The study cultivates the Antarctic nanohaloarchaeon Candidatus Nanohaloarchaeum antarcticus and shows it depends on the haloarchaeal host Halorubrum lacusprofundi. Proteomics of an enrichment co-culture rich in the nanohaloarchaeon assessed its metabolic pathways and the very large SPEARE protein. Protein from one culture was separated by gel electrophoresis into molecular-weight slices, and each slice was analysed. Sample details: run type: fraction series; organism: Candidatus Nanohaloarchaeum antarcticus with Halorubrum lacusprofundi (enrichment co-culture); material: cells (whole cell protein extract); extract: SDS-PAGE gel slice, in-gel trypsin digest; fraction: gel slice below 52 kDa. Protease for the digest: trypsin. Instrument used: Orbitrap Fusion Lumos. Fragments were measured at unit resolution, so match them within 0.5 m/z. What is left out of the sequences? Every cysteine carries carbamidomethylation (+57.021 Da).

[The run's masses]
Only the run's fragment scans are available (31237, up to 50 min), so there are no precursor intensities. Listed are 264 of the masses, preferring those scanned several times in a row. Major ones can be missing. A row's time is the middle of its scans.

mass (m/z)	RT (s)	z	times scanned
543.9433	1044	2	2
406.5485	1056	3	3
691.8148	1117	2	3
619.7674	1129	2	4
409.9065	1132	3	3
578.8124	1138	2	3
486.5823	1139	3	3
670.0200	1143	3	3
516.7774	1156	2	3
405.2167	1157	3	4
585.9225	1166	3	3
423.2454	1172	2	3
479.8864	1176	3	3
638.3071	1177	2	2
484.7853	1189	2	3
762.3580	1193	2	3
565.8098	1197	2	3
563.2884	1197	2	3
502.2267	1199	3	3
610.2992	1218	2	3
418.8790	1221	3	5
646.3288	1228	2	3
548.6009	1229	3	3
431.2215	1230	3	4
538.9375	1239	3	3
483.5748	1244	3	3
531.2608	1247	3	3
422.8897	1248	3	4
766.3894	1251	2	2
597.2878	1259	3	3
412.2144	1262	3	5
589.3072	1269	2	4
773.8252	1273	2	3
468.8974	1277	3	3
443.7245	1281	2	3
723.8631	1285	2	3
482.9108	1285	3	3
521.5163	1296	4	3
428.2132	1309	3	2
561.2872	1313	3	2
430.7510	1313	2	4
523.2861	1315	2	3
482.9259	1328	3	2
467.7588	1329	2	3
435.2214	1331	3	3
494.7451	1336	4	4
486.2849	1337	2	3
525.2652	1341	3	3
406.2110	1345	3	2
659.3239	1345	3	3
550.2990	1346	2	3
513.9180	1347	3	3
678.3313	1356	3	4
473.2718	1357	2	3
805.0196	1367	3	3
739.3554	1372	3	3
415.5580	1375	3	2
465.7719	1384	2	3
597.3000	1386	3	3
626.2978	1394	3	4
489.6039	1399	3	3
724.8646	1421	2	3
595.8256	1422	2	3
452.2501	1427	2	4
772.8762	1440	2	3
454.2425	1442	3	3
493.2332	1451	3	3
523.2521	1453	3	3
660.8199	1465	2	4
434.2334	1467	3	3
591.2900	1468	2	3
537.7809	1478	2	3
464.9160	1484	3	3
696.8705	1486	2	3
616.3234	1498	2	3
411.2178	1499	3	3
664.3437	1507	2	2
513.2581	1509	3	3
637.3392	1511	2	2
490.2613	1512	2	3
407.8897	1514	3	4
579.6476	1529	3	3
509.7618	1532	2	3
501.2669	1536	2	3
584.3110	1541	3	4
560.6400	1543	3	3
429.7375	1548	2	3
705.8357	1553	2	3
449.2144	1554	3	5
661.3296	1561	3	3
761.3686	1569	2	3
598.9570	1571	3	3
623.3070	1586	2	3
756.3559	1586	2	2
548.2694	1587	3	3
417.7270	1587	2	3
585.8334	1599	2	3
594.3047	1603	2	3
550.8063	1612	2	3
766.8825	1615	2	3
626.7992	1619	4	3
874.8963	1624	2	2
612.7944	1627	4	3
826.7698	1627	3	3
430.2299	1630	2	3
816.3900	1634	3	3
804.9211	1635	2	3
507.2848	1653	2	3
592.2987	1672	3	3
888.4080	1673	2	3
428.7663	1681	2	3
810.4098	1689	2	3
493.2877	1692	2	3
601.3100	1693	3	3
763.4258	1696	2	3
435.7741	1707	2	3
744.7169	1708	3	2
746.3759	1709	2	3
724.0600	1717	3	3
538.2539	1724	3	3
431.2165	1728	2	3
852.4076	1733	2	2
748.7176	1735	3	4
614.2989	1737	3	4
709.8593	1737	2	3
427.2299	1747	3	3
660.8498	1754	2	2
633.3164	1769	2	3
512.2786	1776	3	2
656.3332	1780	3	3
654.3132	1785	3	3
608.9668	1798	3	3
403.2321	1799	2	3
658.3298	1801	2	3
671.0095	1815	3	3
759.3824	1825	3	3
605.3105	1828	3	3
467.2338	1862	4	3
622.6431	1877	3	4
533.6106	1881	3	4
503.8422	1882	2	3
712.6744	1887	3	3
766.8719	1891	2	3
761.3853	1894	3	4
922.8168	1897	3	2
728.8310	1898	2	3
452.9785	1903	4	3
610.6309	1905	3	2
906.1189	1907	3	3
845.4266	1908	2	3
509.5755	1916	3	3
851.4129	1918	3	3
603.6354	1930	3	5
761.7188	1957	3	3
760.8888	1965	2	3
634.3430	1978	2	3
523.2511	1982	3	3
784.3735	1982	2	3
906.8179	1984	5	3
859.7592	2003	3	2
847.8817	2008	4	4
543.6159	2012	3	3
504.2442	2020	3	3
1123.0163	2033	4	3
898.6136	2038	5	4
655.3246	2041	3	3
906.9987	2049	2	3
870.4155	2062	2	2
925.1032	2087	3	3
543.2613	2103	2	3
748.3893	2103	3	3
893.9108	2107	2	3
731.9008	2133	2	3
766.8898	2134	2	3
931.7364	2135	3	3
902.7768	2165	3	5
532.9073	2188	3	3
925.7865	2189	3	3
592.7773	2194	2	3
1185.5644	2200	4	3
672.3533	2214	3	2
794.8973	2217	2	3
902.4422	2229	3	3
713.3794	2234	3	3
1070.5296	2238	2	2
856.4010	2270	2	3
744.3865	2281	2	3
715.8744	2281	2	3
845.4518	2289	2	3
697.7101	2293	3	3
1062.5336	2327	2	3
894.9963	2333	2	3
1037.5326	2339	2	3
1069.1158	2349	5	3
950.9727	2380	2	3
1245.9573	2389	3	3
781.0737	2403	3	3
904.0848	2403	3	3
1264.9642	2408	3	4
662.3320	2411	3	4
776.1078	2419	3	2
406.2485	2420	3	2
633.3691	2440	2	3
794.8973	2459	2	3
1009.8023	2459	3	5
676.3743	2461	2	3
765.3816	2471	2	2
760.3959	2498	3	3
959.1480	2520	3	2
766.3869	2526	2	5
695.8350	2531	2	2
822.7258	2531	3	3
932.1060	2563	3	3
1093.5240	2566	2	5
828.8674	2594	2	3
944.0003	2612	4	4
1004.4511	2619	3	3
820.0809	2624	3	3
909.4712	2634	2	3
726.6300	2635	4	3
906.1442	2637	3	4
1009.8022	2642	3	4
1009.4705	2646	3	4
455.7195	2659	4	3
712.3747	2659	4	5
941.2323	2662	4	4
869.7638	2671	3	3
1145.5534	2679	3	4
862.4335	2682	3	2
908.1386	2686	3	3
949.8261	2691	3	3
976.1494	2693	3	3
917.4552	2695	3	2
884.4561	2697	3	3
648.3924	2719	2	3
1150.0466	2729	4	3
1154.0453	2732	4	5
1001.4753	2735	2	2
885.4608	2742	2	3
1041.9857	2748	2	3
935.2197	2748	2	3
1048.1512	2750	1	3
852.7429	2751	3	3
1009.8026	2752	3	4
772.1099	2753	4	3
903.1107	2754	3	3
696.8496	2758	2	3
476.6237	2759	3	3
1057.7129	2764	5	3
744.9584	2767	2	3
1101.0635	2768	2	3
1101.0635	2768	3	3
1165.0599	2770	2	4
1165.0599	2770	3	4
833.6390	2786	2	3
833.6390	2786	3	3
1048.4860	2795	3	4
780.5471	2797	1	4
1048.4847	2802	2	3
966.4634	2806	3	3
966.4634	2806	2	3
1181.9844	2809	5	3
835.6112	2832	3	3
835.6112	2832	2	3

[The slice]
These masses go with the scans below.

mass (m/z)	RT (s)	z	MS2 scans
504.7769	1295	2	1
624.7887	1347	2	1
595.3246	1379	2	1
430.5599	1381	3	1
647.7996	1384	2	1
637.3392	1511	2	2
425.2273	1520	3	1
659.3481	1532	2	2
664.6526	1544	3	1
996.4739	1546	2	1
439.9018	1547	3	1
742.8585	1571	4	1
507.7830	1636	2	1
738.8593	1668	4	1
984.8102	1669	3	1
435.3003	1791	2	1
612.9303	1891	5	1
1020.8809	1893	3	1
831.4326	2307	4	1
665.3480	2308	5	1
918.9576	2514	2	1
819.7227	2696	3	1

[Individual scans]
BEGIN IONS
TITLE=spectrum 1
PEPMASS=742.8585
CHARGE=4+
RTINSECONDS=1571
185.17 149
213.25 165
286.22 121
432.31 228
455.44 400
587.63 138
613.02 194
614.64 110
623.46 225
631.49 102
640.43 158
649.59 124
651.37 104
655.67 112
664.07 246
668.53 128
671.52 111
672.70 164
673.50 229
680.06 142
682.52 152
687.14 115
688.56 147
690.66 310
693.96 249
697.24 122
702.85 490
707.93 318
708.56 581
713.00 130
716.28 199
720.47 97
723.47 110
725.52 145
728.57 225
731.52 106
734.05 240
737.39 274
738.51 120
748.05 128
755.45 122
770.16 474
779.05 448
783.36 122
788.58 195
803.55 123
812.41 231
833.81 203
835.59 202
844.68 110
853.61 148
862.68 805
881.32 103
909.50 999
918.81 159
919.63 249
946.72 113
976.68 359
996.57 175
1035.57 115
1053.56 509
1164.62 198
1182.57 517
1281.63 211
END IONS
Fragment matches:
m/z 432.31: y4+
m/z 640.43: y6+ +AH
m/z 755.45: y7+ +D
m/z 812.41: y8+ +G
m/z 909.50: y9+ +P
m/z 455.44: y9++
m/z 996.57: y10+ +S
m/z 1053.56: y11+ +G
m/z 1182.57: y12+ +E
m/z 1281.63: y13+ +V
m/z 919.63: y27+++
m/z 213.25: b2+ +IV
m/z 693.96: b13++
m/z 844.68: b16++ +STL
m/z 1035.57: y11-H2O+
m/z 728.57: b14-H2O++
m/z 779.05: b15-H2O++
m/z 835.59: b16-H2O++
m/z 185.17: a2+
m/z 737.39: b14++ or y7-H2O+
Top candidate: IVVM(ox)QGGYHGAQESTLVEGSPGDAHPSTK (confidence 90%)

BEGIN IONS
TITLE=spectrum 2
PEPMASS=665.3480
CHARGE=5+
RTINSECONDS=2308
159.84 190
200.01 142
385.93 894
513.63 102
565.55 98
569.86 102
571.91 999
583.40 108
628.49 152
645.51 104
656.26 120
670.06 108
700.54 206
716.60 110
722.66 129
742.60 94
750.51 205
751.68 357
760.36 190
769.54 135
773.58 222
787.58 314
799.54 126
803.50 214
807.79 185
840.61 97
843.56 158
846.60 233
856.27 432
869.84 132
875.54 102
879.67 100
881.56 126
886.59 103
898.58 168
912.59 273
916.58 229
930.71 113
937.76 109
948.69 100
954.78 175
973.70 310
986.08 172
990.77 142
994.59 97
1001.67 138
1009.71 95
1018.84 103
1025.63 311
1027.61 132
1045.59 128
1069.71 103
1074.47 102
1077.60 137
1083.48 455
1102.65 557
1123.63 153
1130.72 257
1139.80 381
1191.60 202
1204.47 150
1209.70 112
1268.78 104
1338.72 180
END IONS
Fragment matches:
m/z 700.54: y5+
m/z 787.58: y6+ +S
m/z 916.58: y7+ +E
m/z 1045.59: y8+ +E
m/z 799.54: b7+
m/z 912.59: b8+ +I
m/z 1025.63: b9+ +L
m/z 569.86: b10++ +L
m/z 1209.70: b11+ +A
m/z 1338.72: b12+ +E
m/z 670.06: b12++
m/z 954.78: b17++
m/z 1018.84: b19++ +AG
m/z 1083.48: b20++ +E
m/z 1139.80: b21++ +L
m/z 1204.47: b22++ +E
m/z 803.50: b22+++
m/z 1268.78: b23++ +E
m/z 875.54: b24+++ +S
m/z 1027.61: y8-H2O+
m/z 1009.71: b19-H2O++
m/z 1130.72: b21-H2O++
m/z 513.63: b9++ or b14+++
m/z 769.54: b14++ or y6-H2O+
Top candidate: AFNSNHQILLAEKAKELAGELEESEWPIR (confidence 99%)

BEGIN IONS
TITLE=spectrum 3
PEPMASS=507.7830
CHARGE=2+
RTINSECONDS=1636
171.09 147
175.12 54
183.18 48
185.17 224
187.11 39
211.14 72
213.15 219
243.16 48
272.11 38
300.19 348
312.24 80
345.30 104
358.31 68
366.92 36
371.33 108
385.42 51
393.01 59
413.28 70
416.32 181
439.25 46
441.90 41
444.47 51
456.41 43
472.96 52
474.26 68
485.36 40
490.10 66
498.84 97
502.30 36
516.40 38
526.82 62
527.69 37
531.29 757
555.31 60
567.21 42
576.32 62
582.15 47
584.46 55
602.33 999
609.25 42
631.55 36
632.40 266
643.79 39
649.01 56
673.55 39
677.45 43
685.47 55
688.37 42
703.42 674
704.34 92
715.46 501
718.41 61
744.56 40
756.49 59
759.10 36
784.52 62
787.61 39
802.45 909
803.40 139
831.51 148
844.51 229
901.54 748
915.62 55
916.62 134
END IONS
Fragment matches:
m/z 175.12: y1+ +R
m/z 345.30: y3+ +VA
m/z 474.26: y4+ +E
m/z 531.29: y5+ +G
m/z 602.33: y6+ +A
m/z 715.46: y7+ +L
m/z 844.51: y8+ +E
m/z 901.54: y9+ +G
m/z 171.09: b2+ +LG
m/z 300.19: b3+ +E
m/z 413.28: b4+ +L
m/z 272.11: a3+
m/z 498.84: p-H2O++
Top candidate: LGELAGEVAR (confidence 99%)

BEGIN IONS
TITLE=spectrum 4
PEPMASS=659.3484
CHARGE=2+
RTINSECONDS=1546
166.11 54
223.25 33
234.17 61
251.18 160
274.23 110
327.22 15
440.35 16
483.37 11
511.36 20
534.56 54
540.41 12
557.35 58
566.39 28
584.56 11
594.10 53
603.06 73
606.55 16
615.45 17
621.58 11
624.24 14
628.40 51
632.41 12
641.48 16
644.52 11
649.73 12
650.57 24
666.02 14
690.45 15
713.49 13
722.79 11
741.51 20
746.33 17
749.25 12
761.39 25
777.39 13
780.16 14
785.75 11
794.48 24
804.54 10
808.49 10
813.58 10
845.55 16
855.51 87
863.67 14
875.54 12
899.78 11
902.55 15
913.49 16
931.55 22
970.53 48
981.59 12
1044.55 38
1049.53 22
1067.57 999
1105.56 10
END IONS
Fragment matches:
m/z 274.23: y2+ +VR
m/z 557.35: y5+ +PAD
m/z 628.40: y6+ +A
m/z 741.51: y7+ +L
m/z 855.51: y8+ +N
m/z 970.53: y9+ +D
m/z 1067.57: y10+ +P
m/z 534.56: y10++
m/z 603.06: y11++ +H
m/z 251.18: b2+ +IH
m/z 761.39: b7+
m/z 1044.55: b10+ +PAD
m/z 1049.53: y10-H2O+
m/z 234.17: b2-NH3+
m/z 223.25: a2+
m/z 650.57: p-H2O++
Top candidate: IHPDNLAPADVR (confidence 99%)

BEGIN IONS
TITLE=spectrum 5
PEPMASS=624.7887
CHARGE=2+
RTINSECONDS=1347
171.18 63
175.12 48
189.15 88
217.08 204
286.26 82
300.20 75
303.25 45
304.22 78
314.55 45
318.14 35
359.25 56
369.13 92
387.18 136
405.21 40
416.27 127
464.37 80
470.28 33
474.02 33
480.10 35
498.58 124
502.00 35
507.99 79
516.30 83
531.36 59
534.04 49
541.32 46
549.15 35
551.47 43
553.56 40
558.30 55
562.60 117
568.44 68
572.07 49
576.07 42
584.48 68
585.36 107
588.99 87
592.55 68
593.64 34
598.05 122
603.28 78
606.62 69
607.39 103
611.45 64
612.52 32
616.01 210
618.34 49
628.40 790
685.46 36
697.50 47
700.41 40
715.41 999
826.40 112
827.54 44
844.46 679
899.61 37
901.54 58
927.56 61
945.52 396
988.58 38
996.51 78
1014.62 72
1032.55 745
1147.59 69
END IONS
Fragment matches:
m/z 175.12: y1+ +R
m/z 303.25: y2+ +Q
m/z 416.27: y3+ +L
m/z 531.36: y4+ +D
m/z 628.40: y5+ +P
m/z 715.41: y6+ +S
m/z 844.46: y7+ +E
m/z 945.52: y8+ +T
m/z 1032.55: y9+ +S
m/z 1147.59: y10+ +D
m/z 217.08: b2+ +TD
m/z 304.22: b3+ +S
m/z 405.21: b4+ +T
m/z 611.45: y5-NH3+
m/z 697.50: y6-H2O+
m/z 826.40: y7-H2O+
m/z 927.56: y8-H2O+
m/z 1014.62: y9-H2O+
m/z 387.18: b4-H2O+
m/z 516.30: b5-H2O+
m/z 603.28: b6-H2O+
m/z 700.41: b7-H2O+
m/z 189.15: a2+
m/z 286.26: y2-NH3+ or b3-H2O+
m/z 616.01: p-H2O++
m/z 612.52: y5-NH3+ 13C
m/z 827.54: y7-H2O+ 13C
Top candidate: TDSTESPDLQR (confidence 99%)

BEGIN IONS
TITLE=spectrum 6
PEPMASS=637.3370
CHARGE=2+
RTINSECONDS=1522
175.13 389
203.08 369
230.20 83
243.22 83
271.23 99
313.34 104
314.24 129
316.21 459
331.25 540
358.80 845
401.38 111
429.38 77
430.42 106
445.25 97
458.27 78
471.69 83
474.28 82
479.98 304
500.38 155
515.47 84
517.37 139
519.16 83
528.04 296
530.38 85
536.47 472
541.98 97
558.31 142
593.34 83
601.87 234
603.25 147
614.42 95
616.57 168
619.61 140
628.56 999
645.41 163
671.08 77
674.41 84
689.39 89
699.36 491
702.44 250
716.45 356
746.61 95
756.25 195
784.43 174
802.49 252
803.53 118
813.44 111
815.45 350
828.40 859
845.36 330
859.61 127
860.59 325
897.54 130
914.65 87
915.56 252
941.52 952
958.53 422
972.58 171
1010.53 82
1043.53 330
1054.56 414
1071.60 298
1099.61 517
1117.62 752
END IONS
Fragment matches:
m/z 331.25: y2+ +RR
m/z 517.37: y4+ +GE
m/z 645.41: y5+ +Q
m/z 716.45: y6+ +A
m/z 358.80: y6++
m/z 845.36: y7+ +E
m/z 958.53: y8+ +L
m/z 479.98: y8++
m/z 1071.60: y9+ +I
m/z 536.47: y9++
m/z 601.87: y10++ +M
m/z 203.08: b2+ +AM
m/z 316.21: b3+ +I
m/z 429.38: b4+ +L
m/z 558.31: b5+ +E
m/z 1099.61: b10+
m/z 401.38: a4+
m/z 175.13: y1+ or a2+
m/z 314.24: y2-NH3+ or y5-H2O++
m/z 628.56: p-H2O++
Top candidate: AMILEAQGERR (confidence 99%)

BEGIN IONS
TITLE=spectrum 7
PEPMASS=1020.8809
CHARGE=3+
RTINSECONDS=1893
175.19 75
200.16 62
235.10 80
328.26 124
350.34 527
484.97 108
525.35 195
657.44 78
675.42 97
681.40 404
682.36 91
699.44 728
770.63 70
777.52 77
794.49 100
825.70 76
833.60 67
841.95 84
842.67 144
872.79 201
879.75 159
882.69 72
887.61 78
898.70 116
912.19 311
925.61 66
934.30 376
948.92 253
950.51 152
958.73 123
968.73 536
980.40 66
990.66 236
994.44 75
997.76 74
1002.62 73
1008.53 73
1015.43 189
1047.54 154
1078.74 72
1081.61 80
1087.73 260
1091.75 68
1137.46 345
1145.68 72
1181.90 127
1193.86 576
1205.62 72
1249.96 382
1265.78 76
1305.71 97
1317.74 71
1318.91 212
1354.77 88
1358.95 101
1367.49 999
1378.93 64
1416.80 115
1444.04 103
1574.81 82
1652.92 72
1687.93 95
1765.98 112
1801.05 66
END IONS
Fragment matches:
m/z 175.19: y1+ +R
m/z 699.44: y6+
m/z 350.34: y6++
m/z 968.73: y9+ +PGD
m/z 484.97: y9++
m/z 1081.61: y10+ +I
m/z 1265.78: y12+ +AI
m/z 1378.93: y13+ +I
m/z 872.79: y16++ +VHE
m/z 958.73: y18++ +GD
m/z 1087.73: y20++ +EE
m/z 1137.46: y21++ +V
m/z 1193.86: y22++ +L
m/z 1318.91: y24++ +HL
m/z 879.75: y24+++
m/z 1367.49: y25++ +P
m/z 912.19: y25+++
m/z 200.16: b2+ +AK
m/z 328.26: b3+ +Q
m/z 675.42: b6+ +PHL
m/z 887.61: b8+ +LV
m/z 1145.68: b10+ +EE
m/z 1317.74: b12+ +GD
m/z 1416.80: b13+ +V
m/z 777.52: b14++ +H
m/z 841.95: b15++ +E
m/z 898.70: b16++ +I
m/z 934.30: b17++ +A
m/z 990.66: b18++ +I
m/z 1047.54: b19++ +I
m/z 1181.90: b22++ +PGD
m/z 1444.04: b27++
m/z 681.40: y6-H2O+
m/z 950.51: y9-H2O+
m/z 1078.74: y20-H2O++
m/z 657.44: b6-H2O+
m/z 770.63: b7-H2O+
m/z 1249.96: b24-H2O++ or y23++
m/z 682.36: y6-H2O+ 13C
Top candidate: AKQPHLLVEEGDVHEIAIIPGDPGRVDR (confidence 99%)

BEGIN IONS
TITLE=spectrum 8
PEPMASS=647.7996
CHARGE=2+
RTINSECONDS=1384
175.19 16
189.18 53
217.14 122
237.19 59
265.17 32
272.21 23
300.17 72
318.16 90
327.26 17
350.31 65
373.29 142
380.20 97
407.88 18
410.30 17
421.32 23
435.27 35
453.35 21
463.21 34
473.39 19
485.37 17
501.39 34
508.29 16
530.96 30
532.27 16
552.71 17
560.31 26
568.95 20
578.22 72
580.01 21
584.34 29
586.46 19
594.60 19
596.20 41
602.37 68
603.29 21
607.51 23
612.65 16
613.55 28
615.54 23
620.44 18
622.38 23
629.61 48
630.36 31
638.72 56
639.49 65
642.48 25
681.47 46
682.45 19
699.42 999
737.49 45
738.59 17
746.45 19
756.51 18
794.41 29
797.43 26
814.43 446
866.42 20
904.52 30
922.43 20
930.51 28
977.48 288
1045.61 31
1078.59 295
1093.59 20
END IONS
Fragment matches:
m/z 175.19: y1+ +R
m/z 373.29: y3+ +PT
m/z 501.39: y4+ +Q
m/z 602.37: y5+ +T
m/z 699.42: y6+ +P
m/z 350.31: y6++
m/z 814.43: y7+ +D
m/z 977.48: y8+ +Y
m/z 1078.59: y9+ +T
m/z 217.14: b2+ +SE
m/z 318.16: b3+ +T
m/z 596.20: b5+ +YD
m/z 794.41: b7+ +PT
m/z 922.43: b8+ +Q
m/z 584.34: y5-H2O+
m/z 681.47: y6-H2O+
m/z 797.43: y7-NH3+
m/z 300.17: b3-H2O+
m/z 463.21: b4-H2O+
m/z 578.22: b5-H2O+
m/z 904.52: b8-H2O+
m/z 189.18: a2+
m/z 603.29: y5+ 13C
Top candidate: SETYDPTQPTR (confidence 99%)

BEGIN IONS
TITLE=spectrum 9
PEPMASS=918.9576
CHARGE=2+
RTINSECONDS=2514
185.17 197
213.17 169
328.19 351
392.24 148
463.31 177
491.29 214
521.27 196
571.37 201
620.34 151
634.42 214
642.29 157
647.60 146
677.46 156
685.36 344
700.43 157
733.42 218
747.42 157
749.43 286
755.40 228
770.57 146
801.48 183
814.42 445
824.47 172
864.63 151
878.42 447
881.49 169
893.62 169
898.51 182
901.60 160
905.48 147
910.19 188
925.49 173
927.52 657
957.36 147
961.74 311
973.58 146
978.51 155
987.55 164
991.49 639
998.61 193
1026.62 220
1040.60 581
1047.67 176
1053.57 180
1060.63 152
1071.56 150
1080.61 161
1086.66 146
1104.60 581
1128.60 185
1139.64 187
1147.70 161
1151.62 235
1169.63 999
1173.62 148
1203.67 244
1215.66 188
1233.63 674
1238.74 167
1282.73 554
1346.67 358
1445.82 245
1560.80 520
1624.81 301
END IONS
Fragment matches:
m/z 749.43: y5+
m/z 878.42: y6+ +E
m/z 991.49: y7+ +L
m/z 1104.60: y8+ +L
m/z 1233.63: y9+ +E
m/z 1346.67: y10+ +L
m/z 755.40: y11++ +Y
m/z 1624.81: y12+ +D
m/z 213.17: b2+ +IV
m/z 328.19: b3+ +D
m/z 491.29: b4+ +Y
m/z 733.42: b6+ +LE
m/z 1086.66: y8-H2O+
m/z 1215.66: y9-H2O+
m/z 185.17: a2+
m/z 463.31: a4+
m/z 1060.63: a9+
m/z 910.19: p-H2O++
Top candidate: IVDYLELLETM(ox)YYR (confidence 99%)

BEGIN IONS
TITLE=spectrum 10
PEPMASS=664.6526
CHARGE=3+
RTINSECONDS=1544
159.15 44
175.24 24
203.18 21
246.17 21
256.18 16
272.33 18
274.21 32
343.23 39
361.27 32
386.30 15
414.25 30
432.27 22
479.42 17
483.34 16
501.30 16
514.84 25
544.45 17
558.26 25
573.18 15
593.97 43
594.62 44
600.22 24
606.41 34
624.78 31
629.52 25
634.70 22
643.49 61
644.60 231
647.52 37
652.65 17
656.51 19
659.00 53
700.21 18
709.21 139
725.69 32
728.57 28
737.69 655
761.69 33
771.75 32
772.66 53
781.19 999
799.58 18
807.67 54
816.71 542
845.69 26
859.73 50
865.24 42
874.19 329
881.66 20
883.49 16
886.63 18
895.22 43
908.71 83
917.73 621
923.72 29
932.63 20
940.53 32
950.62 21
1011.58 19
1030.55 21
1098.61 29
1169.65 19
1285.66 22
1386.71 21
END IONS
Fragment matches:
m/z 175.24: y1+ +R
m/z 647.52: y5+
m/z 514.84: y9++
m/z 593.97: y11++ +AS
m/z 644.60: y12++ +T
m/z 709.21: y13++ +E
m/z 737.69: y14++ +G
m/z 781.19: y15++ +S
m/z 816.71: y16++ +A
m/z 874.19: y17++ +D
m/z 917.73: y18++ +S
m/z 159.15: b2+ +SA
m/z 246.17: b3+ +S
m/z 361.27: b4+ +D
m/z 432.27: b5+ +A
m/z 629.52: y5-H2O+
m/z 940.53: y8-NH3+
m/z 728.57: y14-H2O++
m/z 908.71: y18-H2O++
m/z 343.23: b4-H2O+
m/z 414.25: b5-H2O+
m/z 659.00: p-H2O+++
Top candidate: SASDASGETASAGPRPFVER (confidence 99%)

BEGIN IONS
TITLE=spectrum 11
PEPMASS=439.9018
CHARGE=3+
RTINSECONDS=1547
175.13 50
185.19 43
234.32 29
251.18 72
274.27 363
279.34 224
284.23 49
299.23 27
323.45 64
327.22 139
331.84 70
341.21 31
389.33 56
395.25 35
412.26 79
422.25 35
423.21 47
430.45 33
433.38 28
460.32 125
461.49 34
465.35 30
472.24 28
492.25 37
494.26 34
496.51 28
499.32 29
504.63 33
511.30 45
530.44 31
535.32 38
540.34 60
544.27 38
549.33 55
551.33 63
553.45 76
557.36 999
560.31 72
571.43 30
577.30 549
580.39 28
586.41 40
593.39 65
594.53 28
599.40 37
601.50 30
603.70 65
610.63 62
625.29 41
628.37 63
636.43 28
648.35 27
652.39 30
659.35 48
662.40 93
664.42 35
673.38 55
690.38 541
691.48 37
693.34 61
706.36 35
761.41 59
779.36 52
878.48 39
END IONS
The same neutral mass as scan 4, in a different charge state and at about the same time. The peaks in common include that scan's b2+, b7+, y2+, y5+ and y6+.
Fragment matches:
m/z 175.13: y1+ +R
m/z 274.27: y2+ +V
m/z 389.33: y3+ +D
m/z 460.32: y4+ +A
m/z 557.36: y5+ +P
m/z 279.34: y5++
m/z 628.37: y6+ +A
m/z 251.18: b2+ +IH
m/z 577.30: b5+ +PDN
m/z 690.38: b6+ +L
m/z 761.41: b7+ +A
m/z 540.34: y5-NH3+
m/z 560.31: b5-NH3+
m/z 662.40: a6+
m/z 461.49: y4+ 13C
m/z 691.48: b6+ 13C
Top candidate: IHPDNLAPADVR (confidence 99%)

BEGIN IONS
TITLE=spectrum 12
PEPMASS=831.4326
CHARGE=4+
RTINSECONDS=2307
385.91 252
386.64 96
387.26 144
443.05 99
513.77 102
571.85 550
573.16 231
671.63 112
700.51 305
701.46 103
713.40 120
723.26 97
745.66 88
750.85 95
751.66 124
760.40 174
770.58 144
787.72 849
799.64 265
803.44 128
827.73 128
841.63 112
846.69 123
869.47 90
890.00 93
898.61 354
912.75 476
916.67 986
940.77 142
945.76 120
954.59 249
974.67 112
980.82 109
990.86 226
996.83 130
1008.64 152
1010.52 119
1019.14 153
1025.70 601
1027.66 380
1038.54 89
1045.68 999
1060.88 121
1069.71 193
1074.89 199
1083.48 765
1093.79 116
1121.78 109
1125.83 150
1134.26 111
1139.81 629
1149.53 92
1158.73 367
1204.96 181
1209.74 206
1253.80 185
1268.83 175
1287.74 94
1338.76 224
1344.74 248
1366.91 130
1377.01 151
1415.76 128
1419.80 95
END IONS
The same neutral mass as scan 2, at another charge and at about the same time. Shared peaks include scan 2's b20++, b21++, b22+++, b23++, y5+, y6+, y7+ and y8+.
Fragment matches:
m/z 700.51: y5+
m/z 787.72: y6+ +S
m/z 916.67: y7+ +E
m/z 1045.68: y8+ +E
m/z 1158.73: y9+ +L
m/z 1287.74: y10+ +E
m/z 1344.74: y11+ +G
m/z 1415.76: y12+ +A
m/z 671.63: b6+
m/z 799.64: b7+ +Q
m/z 912.75: b8+ +I
m/z 1025.70: b9+ +L
m/z 1209.74: b11+ +LA
m/z 1338.76: b12+ +E
m/z 954.59: b17++
m/z 1083.48: b20++ +AGE
m/z 1139.81: b21++ +L
m/z 803.44: b22+++ +E
m/z 1268.83: b23++ +E
m/z 1377.01: b25++ +SE
m/z 770.58: y6-NH3+
m/z 1027.66: y8-H2O+
m/z 1008.64: b9-NH3+
m/z 1121.78: b10-NH3+
m/z 945.76: b17-H2O++
m/z 701.46: y5+ 13C
Top candidate: AFNSNHQILLAEKAKELAGELEESEWPIR (confidence 99%)

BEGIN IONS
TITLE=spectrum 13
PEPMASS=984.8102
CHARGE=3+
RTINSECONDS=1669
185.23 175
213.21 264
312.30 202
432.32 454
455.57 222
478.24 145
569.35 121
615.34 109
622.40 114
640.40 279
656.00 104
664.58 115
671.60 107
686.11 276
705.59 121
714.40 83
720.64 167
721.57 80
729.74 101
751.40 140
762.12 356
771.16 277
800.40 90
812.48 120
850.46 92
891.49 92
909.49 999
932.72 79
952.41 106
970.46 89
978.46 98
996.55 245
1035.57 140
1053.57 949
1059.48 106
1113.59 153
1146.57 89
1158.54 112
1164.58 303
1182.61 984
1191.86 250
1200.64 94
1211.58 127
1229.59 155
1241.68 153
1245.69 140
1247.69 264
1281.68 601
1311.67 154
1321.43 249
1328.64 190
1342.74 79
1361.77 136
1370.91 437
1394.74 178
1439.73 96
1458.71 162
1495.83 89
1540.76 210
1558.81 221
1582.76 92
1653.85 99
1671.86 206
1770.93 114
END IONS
Compared with scan 1, the neutral mass is about 16.00 Da lighter. Shared peaks include that scan's y6+, y8+, y9+, y9++, y10+, y11+, y12+ and y13+. Shifted by that mass, divided by the ion's charge: that scan's b13++ to 686.11.
Fragment matches:
m/z 432.32: y4+
m/z 569.35: y5+ +H
m/z 640.40: y6+ +A
m/z 812.48: y8+ +GD
m/z 909.49: y9+ +P
m/z 455.57: y9++
m/z 996.55: y10+ +S
m/z 1053.57: y11+ +G
m/z 1182.61: y12+ +E
m/z 1281.68: y13+ +V
m/z 1394.74: y14+ +L
m/z 1495.83: y15+ +T
m/z 1582.76: y16+ +S
m/z 1191.86: y24++
m/z 1321.43: y26++ +MQ
m/z 1370.91: y27++ +V
m/z 213.21: b2+ +IV
m/z 312.30: b3+ +V
m/z 1113.59: b11+
m/z 1241.68: b12+ +Q
m/z 686.11: b13++ +E
m/z 729.74: b14++ +S
m/z 1558.81: b15+ +T
m/z 1671.86: b16+ +L
m/z 1770.93: b17+ +V
m/z 622.40: y6-H2O+
m/z 891.49: y9-H2O+
m/z 1035.57: y11-H2O+
m/z 1164.58: y12-H2O+
m/z 1361.77: y27-H2O++
m/z 1439.73: b14-H2O+
m/z 720.64: b14-H2O++
m/z 1540.76: b15-H2O+
m/z 771.16: b15-H2O++
m/z 1653.85: b16-H2O+
m/z 185.23: a2+
m/z 1342.74: a13+
Top candidate: IVVMQGGYHGAQESTLVEGSPGDAHPSTK (confidence 99%)

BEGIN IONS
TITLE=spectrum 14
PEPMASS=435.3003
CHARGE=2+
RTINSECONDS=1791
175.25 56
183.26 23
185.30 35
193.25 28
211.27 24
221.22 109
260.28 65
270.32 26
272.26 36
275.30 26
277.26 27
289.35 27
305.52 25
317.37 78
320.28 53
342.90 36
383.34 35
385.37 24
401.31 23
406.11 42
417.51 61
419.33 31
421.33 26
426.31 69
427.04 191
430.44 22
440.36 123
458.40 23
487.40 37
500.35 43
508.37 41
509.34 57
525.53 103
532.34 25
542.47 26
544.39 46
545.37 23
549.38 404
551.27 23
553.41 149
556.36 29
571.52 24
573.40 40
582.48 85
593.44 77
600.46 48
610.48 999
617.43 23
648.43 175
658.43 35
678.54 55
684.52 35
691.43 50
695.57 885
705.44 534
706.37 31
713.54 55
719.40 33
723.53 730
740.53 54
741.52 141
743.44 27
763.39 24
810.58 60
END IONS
Fragment matches:
m/z 260.28: y2+ +LK
m/z 317.37: y3+ +G
m/z 430.44: y4+ +L
m/z 487.40: y5+ +G
m/z 600.46: y6+ +L
m/z 713.54: y7+ +L
m/z 270.32: b2+ +RL
m/z 383.34: b3+ +L
m/z 440.36: b4+ +G
m/z 553.41: b5+ +L
m/z 610.48: b6+ +G
m/z 723.53: b7+ +L
m/z 593.44: b6-NH3+
m/z 705.44: b7-H2O+
m/z 525.53: a5+
m/z 582.48: a6+ or y6-H2O+
m/z 695.57: a7+ or y7-H2O+
m/z 706.37: b7-H2O+ 13C
Top candidate: RLLGLGLK (confidence 99%)

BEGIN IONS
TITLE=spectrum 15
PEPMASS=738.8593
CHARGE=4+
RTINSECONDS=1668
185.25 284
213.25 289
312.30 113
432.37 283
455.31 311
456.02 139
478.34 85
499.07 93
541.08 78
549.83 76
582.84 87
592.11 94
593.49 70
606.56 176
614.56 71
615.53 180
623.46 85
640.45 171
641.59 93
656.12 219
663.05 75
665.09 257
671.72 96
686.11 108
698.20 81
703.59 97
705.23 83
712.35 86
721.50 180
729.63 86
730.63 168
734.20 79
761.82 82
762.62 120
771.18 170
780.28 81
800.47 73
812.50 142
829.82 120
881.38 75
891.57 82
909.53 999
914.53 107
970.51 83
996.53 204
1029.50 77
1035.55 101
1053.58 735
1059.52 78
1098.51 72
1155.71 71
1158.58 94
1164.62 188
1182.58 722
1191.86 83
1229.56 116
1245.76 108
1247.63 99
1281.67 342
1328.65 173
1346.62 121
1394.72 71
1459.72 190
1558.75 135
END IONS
Same neutral mass as scan 13, at another charge and at about the same time. The peaks in common include that scan's y9+, y9++, y10+, y11+, y12+, y13+, y14+ and y24++.
Fragment matches:
m/z 432.37: y4+
m/z 640.45: y6+ +AH
m/z 812.50: y8+ +GD
m/z 909.53: y9+ +P
m/z 455.31: y9++
m/z 996.53: y10+ +S
m/z 499.07: y10++
m/z 1053.58: y11+ +G
m/z 1182.58: y12+ +E
m/z 592.11: y12++
m/z 1281.67: y13+ +V
m/z 1394.72: y14+ +L
m/z 698.20: y14++
m/z 1191.86: y24++
m/z 881.38: y26+++ +MQ
m/z 914.53: y27+++ +V
m/z 213.25: b2+ +IV
m/z 312.30: b3+ +V
m/z 686.11: b13++
m/z 729.63: b14++ +S
m/z 1558.75: b15+ +T
m/z 780.28: b15++
m/z 623.46: y6-NH3+
m/z 891.57: y9-H2O+
m/z 1035.55: y11-H2O+
m/z 1164.62: y12-H2O+
m/z 771.18: b15-H2O++
m/z 185.25: a2+
m/z 641.59: y6+ 13C
Top candidate: IVVMQGGYHGAQESTLVEGSPGDAHPSTK (confidence 99%)

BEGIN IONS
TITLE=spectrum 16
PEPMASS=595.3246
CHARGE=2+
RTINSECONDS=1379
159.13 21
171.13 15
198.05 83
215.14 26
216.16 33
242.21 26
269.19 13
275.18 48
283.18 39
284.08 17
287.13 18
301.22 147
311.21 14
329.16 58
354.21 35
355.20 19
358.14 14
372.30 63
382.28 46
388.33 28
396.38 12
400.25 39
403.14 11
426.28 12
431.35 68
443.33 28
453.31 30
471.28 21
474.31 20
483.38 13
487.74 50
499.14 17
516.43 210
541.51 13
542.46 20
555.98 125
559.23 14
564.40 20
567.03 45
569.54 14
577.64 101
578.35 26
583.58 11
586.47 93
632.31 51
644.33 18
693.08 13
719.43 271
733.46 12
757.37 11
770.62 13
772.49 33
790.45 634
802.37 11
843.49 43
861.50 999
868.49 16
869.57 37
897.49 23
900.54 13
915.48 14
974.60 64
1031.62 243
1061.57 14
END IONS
Fragment matches:
m/z 275.18: y2+ +KK
m/z 388.33: y3+ +L
m/z 861.50: y7+
m/z 431.35: y7++
m/z 974.60: y8+ +I
m/z 487.74: y8++
m/z 216.16: b2+ +NT
m/z 329.16: b3+ +I
m/z 843.49: y7-H2O+
m/z 198.05: b2-H2O+
m/z 897.49: b8-H2O+
m/z 301.22: a3+
m/z 586.47: p-H2O++
Top candidate: NTITNEELKK (confidence 50%)

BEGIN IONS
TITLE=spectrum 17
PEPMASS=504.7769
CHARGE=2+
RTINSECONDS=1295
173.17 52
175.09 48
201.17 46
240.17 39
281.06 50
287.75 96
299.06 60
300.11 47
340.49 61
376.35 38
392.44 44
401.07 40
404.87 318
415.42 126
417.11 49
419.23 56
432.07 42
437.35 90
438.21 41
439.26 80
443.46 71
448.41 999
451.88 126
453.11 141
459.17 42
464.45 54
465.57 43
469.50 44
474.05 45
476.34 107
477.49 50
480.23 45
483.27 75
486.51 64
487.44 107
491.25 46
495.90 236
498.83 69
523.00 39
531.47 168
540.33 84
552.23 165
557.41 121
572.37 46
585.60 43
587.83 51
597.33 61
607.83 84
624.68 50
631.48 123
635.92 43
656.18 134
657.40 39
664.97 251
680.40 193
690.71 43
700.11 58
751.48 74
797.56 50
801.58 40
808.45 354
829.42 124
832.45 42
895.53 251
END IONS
Fragment matches:
m/z 175.09: y1+ +R
m/z 437.35: y3+ +VY
m/z 552.23: y4+ +D
m/z 680.40: y5+ +K
m/z 751.48: y6+ +A
m/z 808.45: y7+ +G
m/z 404.87: y7++
m/z 895.53: y8+ +S
m/z 448.41: y8++
m/z 201.17: b2+ +LS
m/z 572.37: b6+
m/z 419.23: y3-H2O+
m/z 240.17: b3-H2O+
m/z 439.26: b5-H2O+
m/z 173.17: a2+
m/z 495.90: p-H2O++
Top candidate: LSGAKDVYR (confidence 99%)

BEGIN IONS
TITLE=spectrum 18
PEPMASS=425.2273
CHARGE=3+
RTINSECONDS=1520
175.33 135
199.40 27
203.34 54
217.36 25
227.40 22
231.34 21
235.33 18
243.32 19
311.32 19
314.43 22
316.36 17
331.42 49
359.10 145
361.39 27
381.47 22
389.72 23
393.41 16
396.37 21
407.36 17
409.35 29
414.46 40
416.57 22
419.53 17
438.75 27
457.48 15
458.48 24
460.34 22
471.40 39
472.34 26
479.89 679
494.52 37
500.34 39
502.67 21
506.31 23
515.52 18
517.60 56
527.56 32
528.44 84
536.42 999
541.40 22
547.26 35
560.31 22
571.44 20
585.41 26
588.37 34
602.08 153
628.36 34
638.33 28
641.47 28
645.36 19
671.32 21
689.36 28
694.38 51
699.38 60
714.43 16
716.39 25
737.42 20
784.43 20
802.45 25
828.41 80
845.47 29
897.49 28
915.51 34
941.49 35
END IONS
Same neutral mass as scan 6, at another charge and at about the same time. The peaks in common include scan 6's b3+, y2+, y4+, y6++, y7+, y8++, y9++ and y10++.
Fragment matches:
m/z 175.33: y1+ +R
m/z 331.42: y2+ +R
m/z 460.34: y3+ +E
m/z 517.60: y4+ +G
m/z 359.10: y6++ +AQ
m/z 845.47: y7+ +E
m/z 479.89: y8++ +L
m/z 536.42: y9++ +I
m/z 602.08: y10++ +M
m/z 203.34: b2+ +AM
m/z 316.36: b3+ +I
Top candidate: AMILEAQGERR (confidence 99%)

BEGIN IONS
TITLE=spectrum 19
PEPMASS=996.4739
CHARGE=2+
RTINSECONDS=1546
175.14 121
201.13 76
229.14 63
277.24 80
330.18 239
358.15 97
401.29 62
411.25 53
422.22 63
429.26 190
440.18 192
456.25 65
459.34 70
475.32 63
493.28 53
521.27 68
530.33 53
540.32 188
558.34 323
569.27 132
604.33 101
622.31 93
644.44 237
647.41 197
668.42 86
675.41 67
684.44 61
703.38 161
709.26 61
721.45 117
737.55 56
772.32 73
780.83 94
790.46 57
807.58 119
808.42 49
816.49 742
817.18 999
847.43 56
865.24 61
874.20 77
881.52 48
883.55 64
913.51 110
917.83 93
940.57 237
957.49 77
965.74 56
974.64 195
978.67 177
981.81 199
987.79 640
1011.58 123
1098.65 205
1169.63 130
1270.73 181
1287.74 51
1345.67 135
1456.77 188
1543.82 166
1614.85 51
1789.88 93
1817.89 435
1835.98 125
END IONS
The same neutral mass as scan 10, in a different charge state and at about the same time. Shared peaks include scan 10's y5+, y12++, y13++, y14++, y15++, y16++, y17++ and y18++.
Fragment matches:
m/z 175.14: y1+ +R
m/z 647.41: y5+
m/z 957.49: y8+ +GPR
m/z 1287.74: y12+
m/z 644.44: y12++
m/z 709.26: y13++ +E
m/z 737.55: y14++ +G
m/z 780.83: y15++ +S
m/z 816.49: y16++ +A
m/z 874.20: y17++ +D
m/z 917.83: y18++ +S
m/z 1345.67: b15+
m/z 1817.89: b19+
m/z 883.55: y7-NH3+
m/z 940.57: y8-NH3+
m/z 1011.58: y9-NH3+
m/z 1098.65: y10-NH3+
m/z 1169.63: y11-NH3+
m/z 1270.73: y12-NH3+
m/z 1456.77: y14-NH3+
m/z 1543.82: y15-NH3+
m/z 1614.85: y16-NH3+
m/z 807.58: y16-H2O++
m/z 229.14: b3-NH3+
m/z 1789.88: a19+
m/z 558.34: y10++ or b7-H2O+
m/z 987.79: p-H2O++
Top candidate: SASDASGETASAGPRPFVER (confidence 99%)

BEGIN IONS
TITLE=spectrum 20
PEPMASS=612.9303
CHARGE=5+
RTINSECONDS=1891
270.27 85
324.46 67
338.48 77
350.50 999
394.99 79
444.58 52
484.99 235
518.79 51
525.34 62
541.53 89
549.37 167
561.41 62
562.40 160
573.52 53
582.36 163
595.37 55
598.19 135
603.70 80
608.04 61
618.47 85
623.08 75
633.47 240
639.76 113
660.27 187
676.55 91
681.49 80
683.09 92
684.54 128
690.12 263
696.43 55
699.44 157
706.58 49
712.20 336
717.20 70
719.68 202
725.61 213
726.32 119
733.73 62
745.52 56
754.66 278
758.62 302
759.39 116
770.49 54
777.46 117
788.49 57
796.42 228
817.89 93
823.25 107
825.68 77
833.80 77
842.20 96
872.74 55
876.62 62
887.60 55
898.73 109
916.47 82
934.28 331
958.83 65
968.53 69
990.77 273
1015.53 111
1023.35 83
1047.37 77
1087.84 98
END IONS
The same neutral mass as scan 7, in a different charge state and at about the same time. Recurring here: that scan's b19++, y6+, y6++, y9+, y9++, y16++, y18++ and y20++.
Fragment matches:
m/z 699.44: y6+
m/z 350.50: y6++
m/z 968.53: y9+ +PGD
m/z 484.99: y9++
m/z 541.53: y10++ +I
m/z 690.12: y13++ +IAI
m/z 754.66: y14++ +E
m/z 823.25: y15++ +H
m/z 872.74: y16++ +V
m/z 582.36: y16+++
m/z 958.83: y18++ +GD
m/z 1023.35: y19++ +E
m/z 1087.84: y20++ +E
m/z 725.61: y20+++
m/z 758.62: y21+++ +V
m/z 562.40: b5+
m/z 788.49: b7+ +LL
m/z 887.60: b8+ +V
m/z 573.52: b10++ +EE
m/z 777.46: b14++
m/z 842.20: b15++ +E
m/z 898.73: b16++ +I
m/z 934.28: b17++ +A
m/z 990.77: b18++ +I
m/z 1047.37: b19++ +I
m/z 745.52: y14-H2O++
m/z 770.49: b7-H2O+
m/z 633.47: y12++ or y18-H2O+++
m/z 796.42: y7-H2O+ or y22+++
Top candidate: AKQPHLLVEEGDVHEIAIIPGDPGRVDR (confidence 99%)

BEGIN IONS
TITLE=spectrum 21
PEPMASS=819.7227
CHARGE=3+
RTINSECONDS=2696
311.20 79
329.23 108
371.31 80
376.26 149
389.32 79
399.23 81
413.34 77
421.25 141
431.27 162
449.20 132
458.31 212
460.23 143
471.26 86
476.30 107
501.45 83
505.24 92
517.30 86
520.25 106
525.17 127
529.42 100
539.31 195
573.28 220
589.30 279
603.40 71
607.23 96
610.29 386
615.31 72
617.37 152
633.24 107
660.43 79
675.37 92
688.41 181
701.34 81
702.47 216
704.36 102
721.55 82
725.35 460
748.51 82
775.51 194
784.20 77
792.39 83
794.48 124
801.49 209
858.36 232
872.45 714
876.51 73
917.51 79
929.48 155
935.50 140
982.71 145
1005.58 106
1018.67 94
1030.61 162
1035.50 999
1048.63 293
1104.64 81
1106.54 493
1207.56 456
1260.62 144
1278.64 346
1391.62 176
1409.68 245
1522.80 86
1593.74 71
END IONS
Fragment matches:
m/z 376.26: y4+
m/z 539.31: y5+ +Y
m/z 610.29: y6+ +A
m/z 725.35: y7+ +D
m/z 872.45: y8+ +F
m/z 1035.50: y9+ +Y
m/z 1106.54: y10+ +A
m/z 1207.56: y11+ +T
m/z 1278.64: y12+ +A
m/z 1409.68: y13+ +M
m/z 1522.80: y14+ +L
m/z 1593.74: y15+ +A
m/z 329.23: b4+
m/z 476.30: b5+ +F
m/z 573.28: b6+ +P
m/z 701.34: b8+ +GA
m/z 935.50: b10+ +YA
m/z 1048.63: b11+ +L
m/z 1260.62: y12-H2O+
m/z 1391.62: y13-H2O+
m/z 982.71: y19-H2O++
m/z 311.20: b4-H2O+
m/z 458.31: b5-H2O+
m/z 917.51: b10-H2O+
m/z 1030.61: b11-H2O+
Top candidate: AGVTFPGAYALMATAYFDAYGGSR (confidence 99%)

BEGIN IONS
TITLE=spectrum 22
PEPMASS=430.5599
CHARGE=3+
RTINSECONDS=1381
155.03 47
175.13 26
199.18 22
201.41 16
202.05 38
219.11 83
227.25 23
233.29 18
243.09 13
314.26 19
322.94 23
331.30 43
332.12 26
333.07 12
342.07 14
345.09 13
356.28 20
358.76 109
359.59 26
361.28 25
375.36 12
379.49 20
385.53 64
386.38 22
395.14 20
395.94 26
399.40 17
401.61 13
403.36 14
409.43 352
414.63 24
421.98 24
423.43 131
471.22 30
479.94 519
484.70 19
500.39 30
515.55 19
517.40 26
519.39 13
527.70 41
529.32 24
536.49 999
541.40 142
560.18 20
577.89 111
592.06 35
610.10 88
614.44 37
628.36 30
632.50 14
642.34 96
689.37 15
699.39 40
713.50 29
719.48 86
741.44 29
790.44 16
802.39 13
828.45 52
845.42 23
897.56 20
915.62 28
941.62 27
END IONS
Against scan 18, this peptide measures about 16.00 Da heavier. Shared peaks include that scan's y1+, y2+, y4+, y6++, y7+, y8++ and y9++. Moved by the same mass, divided by the ion's charge: scan 18's b2+ to 219.11, y10++ to 610.10.
Fragment matches:
m/z 175.13: y1+ +R
m/z 331.30: y2+ +R
m/z 517.40: y4+ +GE
m/z 358.76: y6++ +AQ
m/z 845.42: y7+ +E
m/z 423.43: y7++
m/z 479.94: y8++ +L
m/z 536.49: y9++ +I
m/z 610.10: y10++ +M(ox)
m/z 219.11: b2+ +AM(ox)
Top candidate: AM(ox)ILEAQGERR (confidence 99%)

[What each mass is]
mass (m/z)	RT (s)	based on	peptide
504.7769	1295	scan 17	LSGAKDVYR
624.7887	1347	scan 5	TDSTESPDLQR
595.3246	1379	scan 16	NTITNEELKK (uncertain)
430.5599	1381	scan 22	AM(ox)ILEAQGERR
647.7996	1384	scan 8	SETYDPTQPTR
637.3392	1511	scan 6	AMILEAQGERR
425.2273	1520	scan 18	AMILEAQGERR
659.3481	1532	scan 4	IHPDNLAPADVR
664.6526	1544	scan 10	SASDASGETASAGPRPFVER
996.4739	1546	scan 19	SASDASGETASAGPRPFVER
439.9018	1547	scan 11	IHPDNLAPADVR
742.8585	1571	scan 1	IVVM(ox)QGGYHGAQESTLVEGSPGDAHPSTK
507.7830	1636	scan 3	LGELAGEVAR
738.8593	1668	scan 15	IVVMQGGYHGAQESTLVEGSPGDAHPSTK
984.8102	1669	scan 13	IVVMQGGYHGAQESTLVEGSPGDAHPSTK
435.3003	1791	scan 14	RLLGLGLK
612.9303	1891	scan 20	AKQPHLLVEEGDVHEIAIIPGDPGRVDR
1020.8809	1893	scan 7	AKQPHLLVEEGDVHEIAIIPGDPGRVDR
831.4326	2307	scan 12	AFNSNHQILLAEKAKELAGELEESEWPIR
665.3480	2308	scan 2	AFNSNHQILLAEKAKELAGELEESEWPIR
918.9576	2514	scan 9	IVDYLELLETM(ox)YYR
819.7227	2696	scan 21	AGVTFPGAYALMATAYFDAYGGSR